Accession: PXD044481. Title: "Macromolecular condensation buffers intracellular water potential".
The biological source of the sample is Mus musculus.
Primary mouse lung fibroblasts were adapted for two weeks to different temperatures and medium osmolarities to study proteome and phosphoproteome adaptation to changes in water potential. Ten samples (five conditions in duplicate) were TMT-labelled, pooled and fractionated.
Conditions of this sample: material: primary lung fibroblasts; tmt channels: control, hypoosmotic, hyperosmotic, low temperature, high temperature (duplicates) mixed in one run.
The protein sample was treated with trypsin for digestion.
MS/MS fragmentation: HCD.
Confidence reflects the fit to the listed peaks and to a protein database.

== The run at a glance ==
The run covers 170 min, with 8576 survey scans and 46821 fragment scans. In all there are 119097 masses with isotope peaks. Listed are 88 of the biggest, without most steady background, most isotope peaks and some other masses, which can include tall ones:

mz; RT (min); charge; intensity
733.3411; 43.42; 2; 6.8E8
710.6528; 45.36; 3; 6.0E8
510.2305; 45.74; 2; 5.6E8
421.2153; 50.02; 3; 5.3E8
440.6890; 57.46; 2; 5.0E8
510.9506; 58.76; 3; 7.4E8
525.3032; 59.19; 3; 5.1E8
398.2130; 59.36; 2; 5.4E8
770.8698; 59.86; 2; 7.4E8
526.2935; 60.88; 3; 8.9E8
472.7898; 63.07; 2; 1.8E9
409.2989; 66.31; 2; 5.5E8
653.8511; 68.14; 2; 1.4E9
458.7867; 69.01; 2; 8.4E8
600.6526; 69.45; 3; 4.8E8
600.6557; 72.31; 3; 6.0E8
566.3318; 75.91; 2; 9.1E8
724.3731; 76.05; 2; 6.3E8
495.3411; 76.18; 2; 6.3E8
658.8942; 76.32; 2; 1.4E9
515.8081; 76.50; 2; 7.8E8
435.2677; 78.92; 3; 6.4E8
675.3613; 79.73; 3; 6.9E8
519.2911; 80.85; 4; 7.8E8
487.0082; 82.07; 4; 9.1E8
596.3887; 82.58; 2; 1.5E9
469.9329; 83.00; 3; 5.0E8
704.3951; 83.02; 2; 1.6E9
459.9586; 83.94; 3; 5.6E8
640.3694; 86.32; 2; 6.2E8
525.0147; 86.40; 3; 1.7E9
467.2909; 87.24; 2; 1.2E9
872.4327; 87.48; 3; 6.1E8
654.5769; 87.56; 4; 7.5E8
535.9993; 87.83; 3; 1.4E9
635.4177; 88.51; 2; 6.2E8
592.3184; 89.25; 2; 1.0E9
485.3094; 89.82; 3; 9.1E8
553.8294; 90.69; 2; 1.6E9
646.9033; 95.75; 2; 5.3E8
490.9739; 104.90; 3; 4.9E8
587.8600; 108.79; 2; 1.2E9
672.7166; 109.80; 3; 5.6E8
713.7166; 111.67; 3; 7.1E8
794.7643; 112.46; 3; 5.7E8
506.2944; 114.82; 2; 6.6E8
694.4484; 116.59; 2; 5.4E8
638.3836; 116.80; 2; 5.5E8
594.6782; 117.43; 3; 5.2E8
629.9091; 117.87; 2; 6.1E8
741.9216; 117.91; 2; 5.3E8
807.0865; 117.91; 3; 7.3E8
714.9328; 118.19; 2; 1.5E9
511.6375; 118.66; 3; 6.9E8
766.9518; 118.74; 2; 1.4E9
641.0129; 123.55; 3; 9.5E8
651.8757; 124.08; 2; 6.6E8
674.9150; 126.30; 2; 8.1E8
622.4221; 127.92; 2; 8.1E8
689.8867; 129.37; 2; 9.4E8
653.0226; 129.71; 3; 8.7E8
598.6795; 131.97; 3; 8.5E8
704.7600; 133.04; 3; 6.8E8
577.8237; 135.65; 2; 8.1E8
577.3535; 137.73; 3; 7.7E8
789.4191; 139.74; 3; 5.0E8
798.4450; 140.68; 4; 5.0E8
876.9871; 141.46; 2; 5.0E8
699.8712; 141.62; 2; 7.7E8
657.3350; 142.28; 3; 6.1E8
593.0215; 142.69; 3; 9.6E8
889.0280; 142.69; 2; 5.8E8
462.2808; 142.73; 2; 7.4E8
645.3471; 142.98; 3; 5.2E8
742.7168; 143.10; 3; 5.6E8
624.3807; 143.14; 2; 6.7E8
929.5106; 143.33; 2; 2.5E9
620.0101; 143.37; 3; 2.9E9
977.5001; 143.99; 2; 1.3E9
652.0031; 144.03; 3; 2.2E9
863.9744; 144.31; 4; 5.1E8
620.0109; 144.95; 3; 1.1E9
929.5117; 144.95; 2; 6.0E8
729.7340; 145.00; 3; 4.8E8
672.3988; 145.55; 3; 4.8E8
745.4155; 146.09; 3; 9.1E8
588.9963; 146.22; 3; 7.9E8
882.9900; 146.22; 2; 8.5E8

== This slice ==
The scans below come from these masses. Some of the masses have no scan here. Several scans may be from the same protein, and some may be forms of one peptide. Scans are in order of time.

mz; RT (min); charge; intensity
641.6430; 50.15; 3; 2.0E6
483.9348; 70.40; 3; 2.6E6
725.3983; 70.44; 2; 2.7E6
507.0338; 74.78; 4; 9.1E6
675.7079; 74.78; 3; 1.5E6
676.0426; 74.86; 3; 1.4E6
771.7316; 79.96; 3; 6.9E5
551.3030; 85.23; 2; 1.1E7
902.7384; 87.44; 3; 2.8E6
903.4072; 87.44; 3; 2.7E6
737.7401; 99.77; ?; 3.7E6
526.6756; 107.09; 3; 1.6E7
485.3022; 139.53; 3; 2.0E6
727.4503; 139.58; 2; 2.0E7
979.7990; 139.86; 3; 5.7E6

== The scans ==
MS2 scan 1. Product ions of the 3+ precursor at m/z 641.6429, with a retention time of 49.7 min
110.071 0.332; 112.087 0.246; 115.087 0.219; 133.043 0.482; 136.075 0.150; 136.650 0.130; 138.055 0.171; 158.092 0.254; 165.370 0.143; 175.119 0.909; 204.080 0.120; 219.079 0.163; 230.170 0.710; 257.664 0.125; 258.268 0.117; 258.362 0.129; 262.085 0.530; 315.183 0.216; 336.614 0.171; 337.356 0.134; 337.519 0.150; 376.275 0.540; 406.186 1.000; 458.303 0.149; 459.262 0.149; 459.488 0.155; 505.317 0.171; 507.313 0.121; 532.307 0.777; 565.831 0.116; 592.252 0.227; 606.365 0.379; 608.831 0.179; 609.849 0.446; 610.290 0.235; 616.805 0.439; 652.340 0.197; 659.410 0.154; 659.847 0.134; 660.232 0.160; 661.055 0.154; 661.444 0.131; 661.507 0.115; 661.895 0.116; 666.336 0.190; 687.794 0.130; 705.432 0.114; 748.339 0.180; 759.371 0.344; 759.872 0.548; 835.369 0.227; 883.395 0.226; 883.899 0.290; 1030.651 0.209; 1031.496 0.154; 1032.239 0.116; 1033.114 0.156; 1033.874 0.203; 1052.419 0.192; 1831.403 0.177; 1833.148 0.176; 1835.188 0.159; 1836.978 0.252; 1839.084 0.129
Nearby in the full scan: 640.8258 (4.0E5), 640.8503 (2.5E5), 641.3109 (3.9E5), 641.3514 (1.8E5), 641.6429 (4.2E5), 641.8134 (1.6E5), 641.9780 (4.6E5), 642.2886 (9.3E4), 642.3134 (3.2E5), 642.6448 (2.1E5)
Fragment annotation:
imm. R-NH3 112.087
imm. C(cam) 133.043
imm. Y 136.075
y1-NH3 158.092
y1 175.119
whole tag 230.170
b3-NH3++ 315.183
y3 406.186
b2-NH3 532.307
y5 592.252
b9++ 616.805
b10++ 666.336
y13++ 687.794
y7 748.339
b12++ 759.371
b12++ iso1 759.872
y8 835.369
y10 1052.419
Assignment: (+229.16)-YRPPQGC(+57.02)SGVADC(+57.02)AR
Estimated confidence: 0.99
Protein: Pre-B-cell leukemia transcription factor-interacting protein 1 (Pbxip1, Q3TVI8)

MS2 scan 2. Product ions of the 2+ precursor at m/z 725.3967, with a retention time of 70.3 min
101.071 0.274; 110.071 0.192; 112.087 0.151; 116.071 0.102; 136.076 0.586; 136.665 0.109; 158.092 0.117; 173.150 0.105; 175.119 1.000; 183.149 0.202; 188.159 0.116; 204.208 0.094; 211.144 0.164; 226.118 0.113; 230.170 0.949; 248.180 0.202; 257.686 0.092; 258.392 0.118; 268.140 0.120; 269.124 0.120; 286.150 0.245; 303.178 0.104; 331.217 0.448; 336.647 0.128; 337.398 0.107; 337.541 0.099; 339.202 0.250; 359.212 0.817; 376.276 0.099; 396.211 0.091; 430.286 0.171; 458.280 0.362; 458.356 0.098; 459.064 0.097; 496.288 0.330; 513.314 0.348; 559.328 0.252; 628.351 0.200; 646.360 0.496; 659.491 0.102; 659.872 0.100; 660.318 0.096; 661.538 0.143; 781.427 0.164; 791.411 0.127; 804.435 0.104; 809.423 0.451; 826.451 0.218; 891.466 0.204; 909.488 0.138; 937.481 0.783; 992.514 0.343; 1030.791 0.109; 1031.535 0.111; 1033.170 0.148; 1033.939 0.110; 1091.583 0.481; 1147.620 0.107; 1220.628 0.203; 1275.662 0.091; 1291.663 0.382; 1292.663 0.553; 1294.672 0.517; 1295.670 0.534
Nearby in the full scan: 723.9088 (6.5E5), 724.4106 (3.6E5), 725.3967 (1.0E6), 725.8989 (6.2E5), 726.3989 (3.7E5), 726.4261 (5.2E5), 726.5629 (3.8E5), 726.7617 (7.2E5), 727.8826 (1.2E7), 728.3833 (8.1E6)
Fragment annotation:
imm. Q 101.071
imm. R-NH3 112.087
imm. Y 136.076
y1-NH3 158.092
y1 175.119
int PL-CO 183.149
int PL 211.144
int QP 226.118
whole tag 230.170
y2-NH3 286.150
y2 303.178
a1 331.217
int QPL 339.202
b1 359.212
a2 430.286
b2 458.280
y4-NH3 496.288
y4 513.314
b3 559.328
b4-H2O 628.351
b4 646.360
a5 781.427
b5-H2O 791.411
y6 804.435
b5 809.423
y7 891.466
a6 909.488
b6 937.481
y8 992.514
y9 1091.583
b8 1147.620
Assignment: (+229.16)-EVTSYQPLQR
Estimated confidence: 0.99
Protein: tRNA (cytosine(72)-C(5))-methyltransferase NSUN6 (Nsun6, Q7TS68)

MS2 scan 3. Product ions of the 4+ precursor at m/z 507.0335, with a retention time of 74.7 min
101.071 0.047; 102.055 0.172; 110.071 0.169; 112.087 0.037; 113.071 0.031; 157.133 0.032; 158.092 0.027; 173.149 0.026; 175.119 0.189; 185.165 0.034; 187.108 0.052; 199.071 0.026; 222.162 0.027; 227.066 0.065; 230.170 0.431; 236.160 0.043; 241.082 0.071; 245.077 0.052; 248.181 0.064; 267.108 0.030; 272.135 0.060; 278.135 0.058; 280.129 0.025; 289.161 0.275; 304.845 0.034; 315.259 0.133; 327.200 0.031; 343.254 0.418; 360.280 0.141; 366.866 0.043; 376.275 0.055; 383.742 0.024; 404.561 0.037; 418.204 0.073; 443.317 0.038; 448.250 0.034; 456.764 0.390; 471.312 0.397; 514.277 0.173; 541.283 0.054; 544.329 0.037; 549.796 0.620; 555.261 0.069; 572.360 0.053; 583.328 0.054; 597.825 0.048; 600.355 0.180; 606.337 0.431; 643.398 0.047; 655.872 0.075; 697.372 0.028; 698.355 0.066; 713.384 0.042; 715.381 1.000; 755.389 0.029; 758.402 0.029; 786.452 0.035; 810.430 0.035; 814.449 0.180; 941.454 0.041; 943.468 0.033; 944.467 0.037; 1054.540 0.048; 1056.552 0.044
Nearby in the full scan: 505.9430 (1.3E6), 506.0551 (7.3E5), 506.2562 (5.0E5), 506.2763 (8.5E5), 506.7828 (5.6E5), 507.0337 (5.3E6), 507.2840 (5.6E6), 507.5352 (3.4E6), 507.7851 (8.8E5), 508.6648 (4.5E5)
Fragment annotation:
imm. Q 101.071
imm. E 102.055
imm. H 110.071
imm. R-NH3 112.087
y1-NH3 158.092
y1 175.119
int ED-H2O 227.066
whole tag 230.170
int ED 245.077
int HE 267.108
y2-NH3 272.135
y4++ 278.135
y2 289.161
y5+++ 304.845
a1 315.259
b1 343.254
y7+++ 366.866
y8+++ 404.561
y3 418.204
a2 443.317
y5-NH3++ 448.250
y5++ 456.764
b2 471.312
y6++ 514.277
y7-NH3++ 541.283
int ADK(+229.16) 544.329
y7++ 549.796
y4 555.261
a3 572.360
b3-NH3 583.328
y8-NH3++ 597.825
b3 600.355
y8++ 606.337
y9++ 655.872
b4-H2O 697.372
b4-NH3 698.355
y10++ 713.384
b4 715.381
a5 786.452
b5 814.449
Assignment: (+229.16)-IQEDVLADK(+229.16)HENR
Estimated confidence: 0.99
Protein: UDP-glucose:glycoprotein glucosyltransferase 1 (Uggt2, E9Q4X2)

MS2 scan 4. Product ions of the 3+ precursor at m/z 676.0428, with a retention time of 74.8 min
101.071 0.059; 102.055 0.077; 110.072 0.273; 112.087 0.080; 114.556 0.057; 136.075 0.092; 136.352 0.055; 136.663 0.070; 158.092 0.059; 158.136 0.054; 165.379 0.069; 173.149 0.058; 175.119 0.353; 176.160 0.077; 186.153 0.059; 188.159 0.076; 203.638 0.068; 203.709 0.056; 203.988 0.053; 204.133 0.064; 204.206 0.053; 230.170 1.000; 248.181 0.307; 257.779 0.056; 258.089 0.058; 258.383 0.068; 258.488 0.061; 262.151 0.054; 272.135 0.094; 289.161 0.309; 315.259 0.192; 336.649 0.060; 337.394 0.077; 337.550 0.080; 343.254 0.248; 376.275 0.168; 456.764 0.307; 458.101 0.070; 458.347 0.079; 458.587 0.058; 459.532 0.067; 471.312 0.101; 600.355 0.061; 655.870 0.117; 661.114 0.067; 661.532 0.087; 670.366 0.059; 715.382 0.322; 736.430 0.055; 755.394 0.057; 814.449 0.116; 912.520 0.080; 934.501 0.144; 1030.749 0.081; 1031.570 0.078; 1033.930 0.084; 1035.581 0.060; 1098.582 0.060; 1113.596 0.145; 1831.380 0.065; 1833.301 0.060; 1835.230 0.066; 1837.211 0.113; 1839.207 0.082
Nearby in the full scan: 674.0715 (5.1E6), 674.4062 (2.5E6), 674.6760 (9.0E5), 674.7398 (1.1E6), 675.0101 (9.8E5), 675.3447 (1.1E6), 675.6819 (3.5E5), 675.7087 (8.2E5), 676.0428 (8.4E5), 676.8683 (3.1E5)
Fragment annotation:
imm. Q 101.071
imm. E 102.055
imm. H 110.072
imm. R-NH3 112.087
y1-NH3 158.092
y1 175.119
whole tag 230.170
y2-NH3 272.135
y2 289.161
a1 315.259
b1 343.254
y5++ 456.764
b2 471.312
b3 600.355
y9++ 655.870
b4 715.382
b5 814.449
y5 912.520
y7 1098.582
b8 1113.596
Assignment: (+229.16)-IQEDVLADK(+229.16)HENR at M+1
Estimated confidence: 0.99
Protein: UDP-glucose:glycoprotein glucosyltransferase 1 (Uggt2, E9Q4X2)

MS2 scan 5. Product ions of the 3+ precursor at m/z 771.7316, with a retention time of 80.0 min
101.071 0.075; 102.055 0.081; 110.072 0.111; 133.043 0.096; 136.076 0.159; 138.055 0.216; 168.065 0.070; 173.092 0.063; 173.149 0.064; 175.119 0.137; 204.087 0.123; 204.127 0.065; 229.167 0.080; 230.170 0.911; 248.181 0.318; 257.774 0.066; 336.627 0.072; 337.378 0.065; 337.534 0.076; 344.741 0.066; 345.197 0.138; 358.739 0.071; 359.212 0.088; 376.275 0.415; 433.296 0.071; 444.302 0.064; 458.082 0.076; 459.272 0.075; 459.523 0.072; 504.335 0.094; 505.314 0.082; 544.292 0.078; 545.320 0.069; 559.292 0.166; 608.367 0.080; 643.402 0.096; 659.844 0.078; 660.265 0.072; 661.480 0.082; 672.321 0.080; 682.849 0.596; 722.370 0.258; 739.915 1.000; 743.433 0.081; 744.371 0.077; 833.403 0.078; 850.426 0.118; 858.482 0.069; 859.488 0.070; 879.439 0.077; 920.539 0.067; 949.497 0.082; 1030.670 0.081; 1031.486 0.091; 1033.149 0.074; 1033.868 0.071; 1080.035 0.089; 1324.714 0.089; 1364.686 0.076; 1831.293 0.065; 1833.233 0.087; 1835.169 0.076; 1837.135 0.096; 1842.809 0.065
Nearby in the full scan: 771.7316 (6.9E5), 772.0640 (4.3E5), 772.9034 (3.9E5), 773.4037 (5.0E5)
Fragment annotation:
imm. Q 101.071
imm. E 102.055
imm. C(cam) 133.043
whole tag 230.170
b2++ 358.739
b1 359.212
y1 376.275
y2 505.314
b5++ 545.320
b7++ 682.849
y4 722.370
y5-NH3 833.403
y5 850.426
y6 949.497
b7 1364.686
Assignment: (+229.16)-EK(+229.16)PFEC(+57.02)DVQGC(+57.02)EK(+229.16)
Estimated confidence: 0.99
Protein: Metal regulatory transcription factor 1 (Mtf1, Q07243)

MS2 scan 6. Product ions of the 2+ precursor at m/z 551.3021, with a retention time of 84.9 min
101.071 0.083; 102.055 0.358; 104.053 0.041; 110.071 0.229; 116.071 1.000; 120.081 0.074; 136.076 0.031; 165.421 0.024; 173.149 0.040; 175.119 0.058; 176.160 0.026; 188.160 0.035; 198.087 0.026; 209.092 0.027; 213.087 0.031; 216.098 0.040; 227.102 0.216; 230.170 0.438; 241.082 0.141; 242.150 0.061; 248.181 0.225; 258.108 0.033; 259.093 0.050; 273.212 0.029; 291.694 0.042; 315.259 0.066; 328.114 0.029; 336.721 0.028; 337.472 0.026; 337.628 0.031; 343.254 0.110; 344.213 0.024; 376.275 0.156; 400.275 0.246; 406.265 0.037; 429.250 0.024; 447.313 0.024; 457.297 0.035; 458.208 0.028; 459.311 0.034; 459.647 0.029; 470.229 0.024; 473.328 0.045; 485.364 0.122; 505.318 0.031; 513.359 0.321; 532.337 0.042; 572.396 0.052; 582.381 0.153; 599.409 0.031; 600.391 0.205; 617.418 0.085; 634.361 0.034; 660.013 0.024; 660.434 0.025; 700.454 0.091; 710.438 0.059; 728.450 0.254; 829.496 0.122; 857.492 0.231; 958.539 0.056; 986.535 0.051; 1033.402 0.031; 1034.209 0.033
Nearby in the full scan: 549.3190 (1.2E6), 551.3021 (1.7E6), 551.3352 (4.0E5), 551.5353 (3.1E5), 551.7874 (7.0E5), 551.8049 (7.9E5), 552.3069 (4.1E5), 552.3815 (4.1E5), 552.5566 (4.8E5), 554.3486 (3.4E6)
Fragment annotation:
imm. Q 101.071
imm. E 102.055
y1 116.071
int SQ-H2O 198.087
int SQ 216.098
y2-H2O 227.102
whole tag 230.170
int EE-H2O 241.082
int QE 258.108
int EE 259.093
a1 315.259
b1 343.254
b2 400.275
a3 485.364
b3 513.359
a4 572.396
b4-H2O 582.381
b4 600.391
a5 700.454
b5-H2O 710.438
b5 728.450
a6 829.496
b6 857.492
a7 958.539
b7 986.535
Assignment: (+229.16)-LGLSQEEP
Estimated confidence: 0.99
Protein: Maspardin (Spg21, Q9CQC8)

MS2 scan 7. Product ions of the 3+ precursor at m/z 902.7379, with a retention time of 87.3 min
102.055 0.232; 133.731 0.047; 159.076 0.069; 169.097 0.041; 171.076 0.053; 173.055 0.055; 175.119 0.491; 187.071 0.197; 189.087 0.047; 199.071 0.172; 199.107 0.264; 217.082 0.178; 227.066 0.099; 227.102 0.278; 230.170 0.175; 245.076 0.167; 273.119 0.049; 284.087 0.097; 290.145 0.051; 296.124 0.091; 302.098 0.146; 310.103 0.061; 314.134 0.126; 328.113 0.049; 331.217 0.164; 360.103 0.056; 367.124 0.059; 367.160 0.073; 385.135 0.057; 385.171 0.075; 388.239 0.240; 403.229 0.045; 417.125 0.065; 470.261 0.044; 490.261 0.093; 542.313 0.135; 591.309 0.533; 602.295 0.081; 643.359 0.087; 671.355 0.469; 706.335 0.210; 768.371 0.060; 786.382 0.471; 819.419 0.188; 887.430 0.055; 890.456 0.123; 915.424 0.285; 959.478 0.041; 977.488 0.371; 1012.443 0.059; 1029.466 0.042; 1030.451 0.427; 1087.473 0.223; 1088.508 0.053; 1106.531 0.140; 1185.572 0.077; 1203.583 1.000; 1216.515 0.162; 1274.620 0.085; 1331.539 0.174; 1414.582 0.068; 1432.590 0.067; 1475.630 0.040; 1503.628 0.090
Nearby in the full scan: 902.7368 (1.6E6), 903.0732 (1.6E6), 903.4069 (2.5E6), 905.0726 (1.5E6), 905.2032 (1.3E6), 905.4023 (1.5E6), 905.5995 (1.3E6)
Fragment annotation:
imm. E 102.055
int SA 159.076
int AP 169.097
int TS-H2O 171.076
int DG 173.055
y1 175.119
int GE 187.071
int TS 189.087
int DT-H2O 199.071
int PE-CO 199.107
int DT 217.082
int ED-H2O 227.066
int PE 227.102
whole tag 230.170
int ED 245.076
y2-NH3 273.119
int GED-H2O 284.087
y2 290.145
int PES-H2O 296.124
int GED 302.098
int PES 314.134
b1 331.217
int DED 360.103
int DTAP 385.171
b2 388.239
y3 403.229
int DEDG 417.125
y4 490.261
b4 542.313
y5 591.309
y11++ 602.295
a5 643.359
b5 671.355
y6 706.335
b6-H2O 768.371
b6 786.382
y7 819.419
a7 887.430
y8 890.456
b7 915.424
y9-H2O 959.478
y9 977.488
b8-H2O 1012.443
b8 1030.451
b9 1087.473
y10 1106.531
y11-H2O 1185.572
y11 1203.583
b10 1216.515
y12 1274.620
b11 1331.539
b12-H2O 1414.582
b12 1432.590
a13 1475.630
b13 1503.628
Assignment: (+229.16)-TGPGEDEDGEDTAPESALDTSLDR
Estimated confidence: 0.99
Protein: Inverted formin-2 (Inf2, Q0GNC1)

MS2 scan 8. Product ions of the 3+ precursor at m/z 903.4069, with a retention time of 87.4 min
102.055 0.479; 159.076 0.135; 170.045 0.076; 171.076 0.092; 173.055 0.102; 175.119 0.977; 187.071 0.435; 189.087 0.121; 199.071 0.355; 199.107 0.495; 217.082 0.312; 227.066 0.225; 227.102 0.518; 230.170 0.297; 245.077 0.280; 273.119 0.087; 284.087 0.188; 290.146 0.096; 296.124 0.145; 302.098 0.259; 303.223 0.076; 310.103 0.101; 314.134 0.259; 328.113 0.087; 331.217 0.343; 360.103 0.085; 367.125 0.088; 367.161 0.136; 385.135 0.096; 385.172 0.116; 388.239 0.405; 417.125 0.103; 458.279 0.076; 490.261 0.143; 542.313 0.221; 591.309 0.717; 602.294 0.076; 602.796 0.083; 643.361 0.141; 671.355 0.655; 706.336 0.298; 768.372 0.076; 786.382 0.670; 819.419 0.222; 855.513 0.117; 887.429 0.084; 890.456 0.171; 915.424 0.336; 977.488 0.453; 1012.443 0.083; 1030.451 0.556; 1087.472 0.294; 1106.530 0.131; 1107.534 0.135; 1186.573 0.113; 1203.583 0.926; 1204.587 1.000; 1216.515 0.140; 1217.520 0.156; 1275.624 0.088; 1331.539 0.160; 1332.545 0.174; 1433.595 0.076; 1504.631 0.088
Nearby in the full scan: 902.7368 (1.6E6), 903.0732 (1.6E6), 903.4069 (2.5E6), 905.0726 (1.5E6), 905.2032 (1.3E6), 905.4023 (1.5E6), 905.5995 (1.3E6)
Fragment annotation:
imm. E 102.055
int SA 159.076
int TS-H2O 171.076
int DG 173.055
y1 175.119
int GE 187.071
int TS 189.087
int DT-H2O 199.071
int PE-CO 199.107
int DT 217.082
int ED-H2O 227.066
int PE 227.102
whole tag 230.170
int ED 245.077
y2-NH3 273.119
int GED-H2O 284.087
y2 290.146
int PES-H2O 296.124
int GED 302.098
a1 303.223
int PES 314.134
b1 331.217
int DED 360.103
int DTAP 385.172
b2 388.239
int DEDG 417.125
y4 490.261
b4 542.313
y5 591.309
y11++ 602.294
y11++ iso1 602.796
a5 643.361
b5 671.355
y6 706.336
b6-H2O 768.372
b6 786.382
y7 819.419
a7 887.429
y8 890.456
b7 915.424
y9 977.488
b8-H2O 1012.443
b8 1030.451
b9 1087.472
y10 1106.530
y10 iso1 1107.534
y11 1203.583
y11 iso1 1204.587
b10 1216.515
b10 iso1 1217.520
b11 1331.539
b11 iso1 1332.545
Assignment: (+229.16)-TGPGEDEDGEDTAPESALDTSLDR at M+2
Estimated confidence: 0.99
Protein: Inverted formin-2 (Inf2, Q0GNC1)

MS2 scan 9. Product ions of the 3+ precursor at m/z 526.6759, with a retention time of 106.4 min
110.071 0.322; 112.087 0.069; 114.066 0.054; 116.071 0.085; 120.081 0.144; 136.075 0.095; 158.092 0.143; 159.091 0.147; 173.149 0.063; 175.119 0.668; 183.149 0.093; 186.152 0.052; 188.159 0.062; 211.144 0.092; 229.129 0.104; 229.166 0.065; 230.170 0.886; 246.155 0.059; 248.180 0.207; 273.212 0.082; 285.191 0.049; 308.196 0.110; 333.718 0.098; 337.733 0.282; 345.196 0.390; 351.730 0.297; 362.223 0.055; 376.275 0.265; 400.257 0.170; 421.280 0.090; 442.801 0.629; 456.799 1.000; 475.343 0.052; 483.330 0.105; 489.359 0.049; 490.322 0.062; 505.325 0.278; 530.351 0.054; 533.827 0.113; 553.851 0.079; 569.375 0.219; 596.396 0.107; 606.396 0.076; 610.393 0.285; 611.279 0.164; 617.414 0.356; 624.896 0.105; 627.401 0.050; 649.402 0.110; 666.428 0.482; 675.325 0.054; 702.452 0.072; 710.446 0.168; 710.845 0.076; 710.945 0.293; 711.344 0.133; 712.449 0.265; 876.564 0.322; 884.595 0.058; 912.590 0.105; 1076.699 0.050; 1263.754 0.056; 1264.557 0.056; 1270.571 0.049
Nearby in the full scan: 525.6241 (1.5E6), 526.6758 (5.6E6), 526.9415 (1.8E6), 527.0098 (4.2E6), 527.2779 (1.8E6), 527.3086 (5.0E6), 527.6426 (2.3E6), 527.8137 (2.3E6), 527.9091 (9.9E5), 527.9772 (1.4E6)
Fragment annotation:
imm. R-NH3 112.087
y1-NH3 158.092
y1 175.119
int PL-CO 183.149
int PL 211.144
y2-NH3 229.129
whole tag 230.170
y2 246.155
y5++ 285.191
int PLP 308.196
y6++ 333.718
b1 345.196
b2++ 351.730
b3++ 400.257
int LPPL 421.280
b4++ 456.799
b5++ 505.325
b6++ 553.851
y5 569.375
b7++ 610.393
y9++ 617.414
y6-NH3 649.402
y6 666.428
b2 702.452
y8 876.564
a4 884.595
b4 912.590
Assignment: (+229.16)-DK(+229.16)PLPPLLAR
Estimated confidence: 0.99
Protein: Chromodomain-helicase-DNA-binding protein 5 (Chd5, A2A8L1) (or a close relative)

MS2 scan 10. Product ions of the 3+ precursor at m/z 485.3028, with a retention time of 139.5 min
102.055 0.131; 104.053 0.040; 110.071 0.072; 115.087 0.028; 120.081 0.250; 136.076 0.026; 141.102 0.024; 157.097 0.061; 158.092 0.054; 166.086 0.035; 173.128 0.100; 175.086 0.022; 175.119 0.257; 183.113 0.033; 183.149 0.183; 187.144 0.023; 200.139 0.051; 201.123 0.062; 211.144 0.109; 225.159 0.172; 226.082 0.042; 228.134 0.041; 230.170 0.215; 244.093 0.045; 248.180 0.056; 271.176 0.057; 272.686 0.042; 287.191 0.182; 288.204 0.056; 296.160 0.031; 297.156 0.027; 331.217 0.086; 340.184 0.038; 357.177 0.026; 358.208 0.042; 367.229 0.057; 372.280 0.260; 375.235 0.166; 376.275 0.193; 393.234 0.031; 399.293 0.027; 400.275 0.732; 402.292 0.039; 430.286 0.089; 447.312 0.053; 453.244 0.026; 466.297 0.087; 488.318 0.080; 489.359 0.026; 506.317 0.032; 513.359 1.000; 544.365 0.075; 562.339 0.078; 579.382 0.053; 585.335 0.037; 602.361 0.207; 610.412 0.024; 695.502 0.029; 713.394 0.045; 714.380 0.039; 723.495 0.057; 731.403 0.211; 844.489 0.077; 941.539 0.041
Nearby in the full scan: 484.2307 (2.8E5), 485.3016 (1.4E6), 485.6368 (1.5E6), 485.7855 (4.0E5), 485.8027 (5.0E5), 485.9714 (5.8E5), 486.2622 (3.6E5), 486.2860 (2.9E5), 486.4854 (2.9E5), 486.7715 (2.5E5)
Fragment annotation:
imm. E 102.055
y1-NH3 158.092
int LS-CO 173.128
y1 175.119
int LS-H2O 183.113
int IP-CO 183.149
int NL-CO 200.139
int LS 201.123
int IP 211.144
int EN-H2O 226.082
int NL 228.134
whole tag 230.170
int EN 244.093
y2-NH3 271.176
b1 287.191
y2 288.204
int PLE 340.184
int LEN 357.177
y3-NH3 358.208
a2 372.280
y3 375.235
b2 400.275
y4 488.318
b3 513.359
y5-NH3 585.335
y5 602.361
b4 610.412
a5 695.502
y6-H2O 713.394
y6-NH3 714.380
b5 723.495
y6 731.403
y7 844.489
y8 941.539
Assignment: (+229.16)-GIIPLENLSIR
Estimated confidence: 0.99
Protein: Cytohesin-1 (Cyth1, Q9QX11) (or a close relative)

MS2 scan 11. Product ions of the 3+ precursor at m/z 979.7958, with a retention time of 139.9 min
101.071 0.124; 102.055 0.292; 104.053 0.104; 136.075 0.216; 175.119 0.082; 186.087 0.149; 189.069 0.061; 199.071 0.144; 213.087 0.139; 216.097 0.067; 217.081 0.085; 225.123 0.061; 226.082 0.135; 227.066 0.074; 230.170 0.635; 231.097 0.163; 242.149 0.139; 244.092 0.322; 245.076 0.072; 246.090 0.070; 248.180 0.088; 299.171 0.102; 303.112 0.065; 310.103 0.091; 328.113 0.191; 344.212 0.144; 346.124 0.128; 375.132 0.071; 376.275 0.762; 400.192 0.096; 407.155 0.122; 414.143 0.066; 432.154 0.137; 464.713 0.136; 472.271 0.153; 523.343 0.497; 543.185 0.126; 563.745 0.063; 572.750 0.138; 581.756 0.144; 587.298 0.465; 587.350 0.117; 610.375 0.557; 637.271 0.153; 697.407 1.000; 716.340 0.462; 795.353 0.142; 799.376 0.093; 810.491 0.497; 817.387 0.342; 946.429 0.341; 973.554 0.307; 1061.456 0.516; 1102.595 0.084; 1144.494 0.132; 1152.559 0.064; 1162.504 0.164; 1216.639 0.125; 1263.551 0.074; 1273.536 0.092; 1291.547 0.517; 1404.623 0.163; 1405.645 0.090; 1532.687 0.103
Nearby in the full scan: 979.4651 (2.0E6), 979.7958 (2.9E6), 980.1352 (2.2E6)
Fragment annotation:
imm. Q 101.071
imm. E 102.055
imm. M 104.053
imm. Y 136.075
int QG 186.087
int GM 189.069
int DT-H2O 199.071
int ET-H2O 213.087
int QD-CO 216.097
int DT 217.081
int DE-H2O 227.066
whole tag 230.170
int ET 231.097
int LQ 242.149
int QD 244.092
int DE 245.076
int MN 246.090
int LQG 299.171
int GMN 303.112
int DET-H2O 328.113
b1 344.212
int DET 346.124
int MNE 375.132
y1 376.275
int NEY 407.155
int GMNE 432.154
b2 472.271
y2 523.343
b3 587.298
y3 610.375
y4 697.407
b4 716.340
b5-H2O 799.376
y5 810.491
b5 817.387
b6 946.429
y6 973.554
b7 1061.456
y7 1102.595
b8-H2O 1144.494
b8 1162.504
y8 1216.639
a9 1263.551
b9-H2O 1273.536
b9 1291.547
b10 1404.623
b11 1532.687
Assignment: (+229.16)-NQDETEDTELQGMNEYLSSFK(+229.16) at M+1
Estimated confidence: 0.90

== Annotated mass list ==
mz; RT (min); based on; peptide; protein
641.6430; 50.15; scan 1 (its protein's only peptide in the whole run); (+229.16)-YRPPQGC(+57.02)SGVADC(+57.02)AR; Pbxip1 (rests on one peptide)
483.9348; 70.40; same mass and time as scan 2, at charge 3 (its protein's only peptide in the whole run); (+229.16)-EVTSYQPLQR; Nsun6 (rests on one peptide)
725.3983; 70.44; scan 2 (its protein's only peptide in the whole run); (+229.16)-EVTSYQPLQR; Nsun6 (rests on one peptide)
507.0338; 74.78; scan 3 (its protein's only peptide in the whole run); (+229.16)-IQEDVLADK(+229.16)HENR; Uggt2 (rests on one peptide)
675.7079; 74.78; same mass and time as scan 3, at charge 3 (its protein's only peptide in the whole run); (+229.16)-IQEDVLADK(+229.16)HENR; Uggt2 (rests on one peptide)
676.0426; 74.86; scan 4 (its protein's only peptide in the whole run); (+229.16)-IQEDVLADK(+229.16)HENR at M+1; Uggt2 (rests on one peptide)
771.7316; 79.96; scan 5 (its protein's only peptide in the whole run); (+229.16)-EK(+229.16)PFEC(+57.02)DVQGC(+57.02)EK(+229.16); Mtf1 (rests on one peptide)
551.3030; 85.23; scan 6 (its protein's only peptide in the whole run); (+229.16)-LGLSQEEP; Spg21 (rests on one peptide)
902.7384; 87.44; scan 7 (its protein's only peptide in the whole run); (+229.16)-TGPGEDEDGEDTAPESALDTSLDR; Inf2 (rests on one peptide)
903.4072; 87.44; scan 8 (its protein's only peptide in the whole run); (+229.16)-TGPGEDEDGEDTAPESALDTSLDR at M+2; Inf2 (rests on one peptide)
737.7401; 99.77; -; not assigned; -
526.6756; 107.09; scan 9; (+229.16)-DK(+229.16)PLPPLLAR; Chd5 (or a close relative)
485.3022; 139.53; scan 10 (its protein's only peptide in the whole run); (+229.16)-GIIPLENLSIR; Cyth1 (or a close relative) (rests on one peptide)
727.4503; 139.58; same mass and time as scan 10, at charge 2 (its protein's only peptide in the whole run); (+229.16)-GIIPLENLSIR; Cyth1 (or a close relative) (rests on one peptide)
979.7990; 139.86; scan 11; (+229.16)-NQDETEDTELQGMNEYLSSFK(+229.16) at M+1; -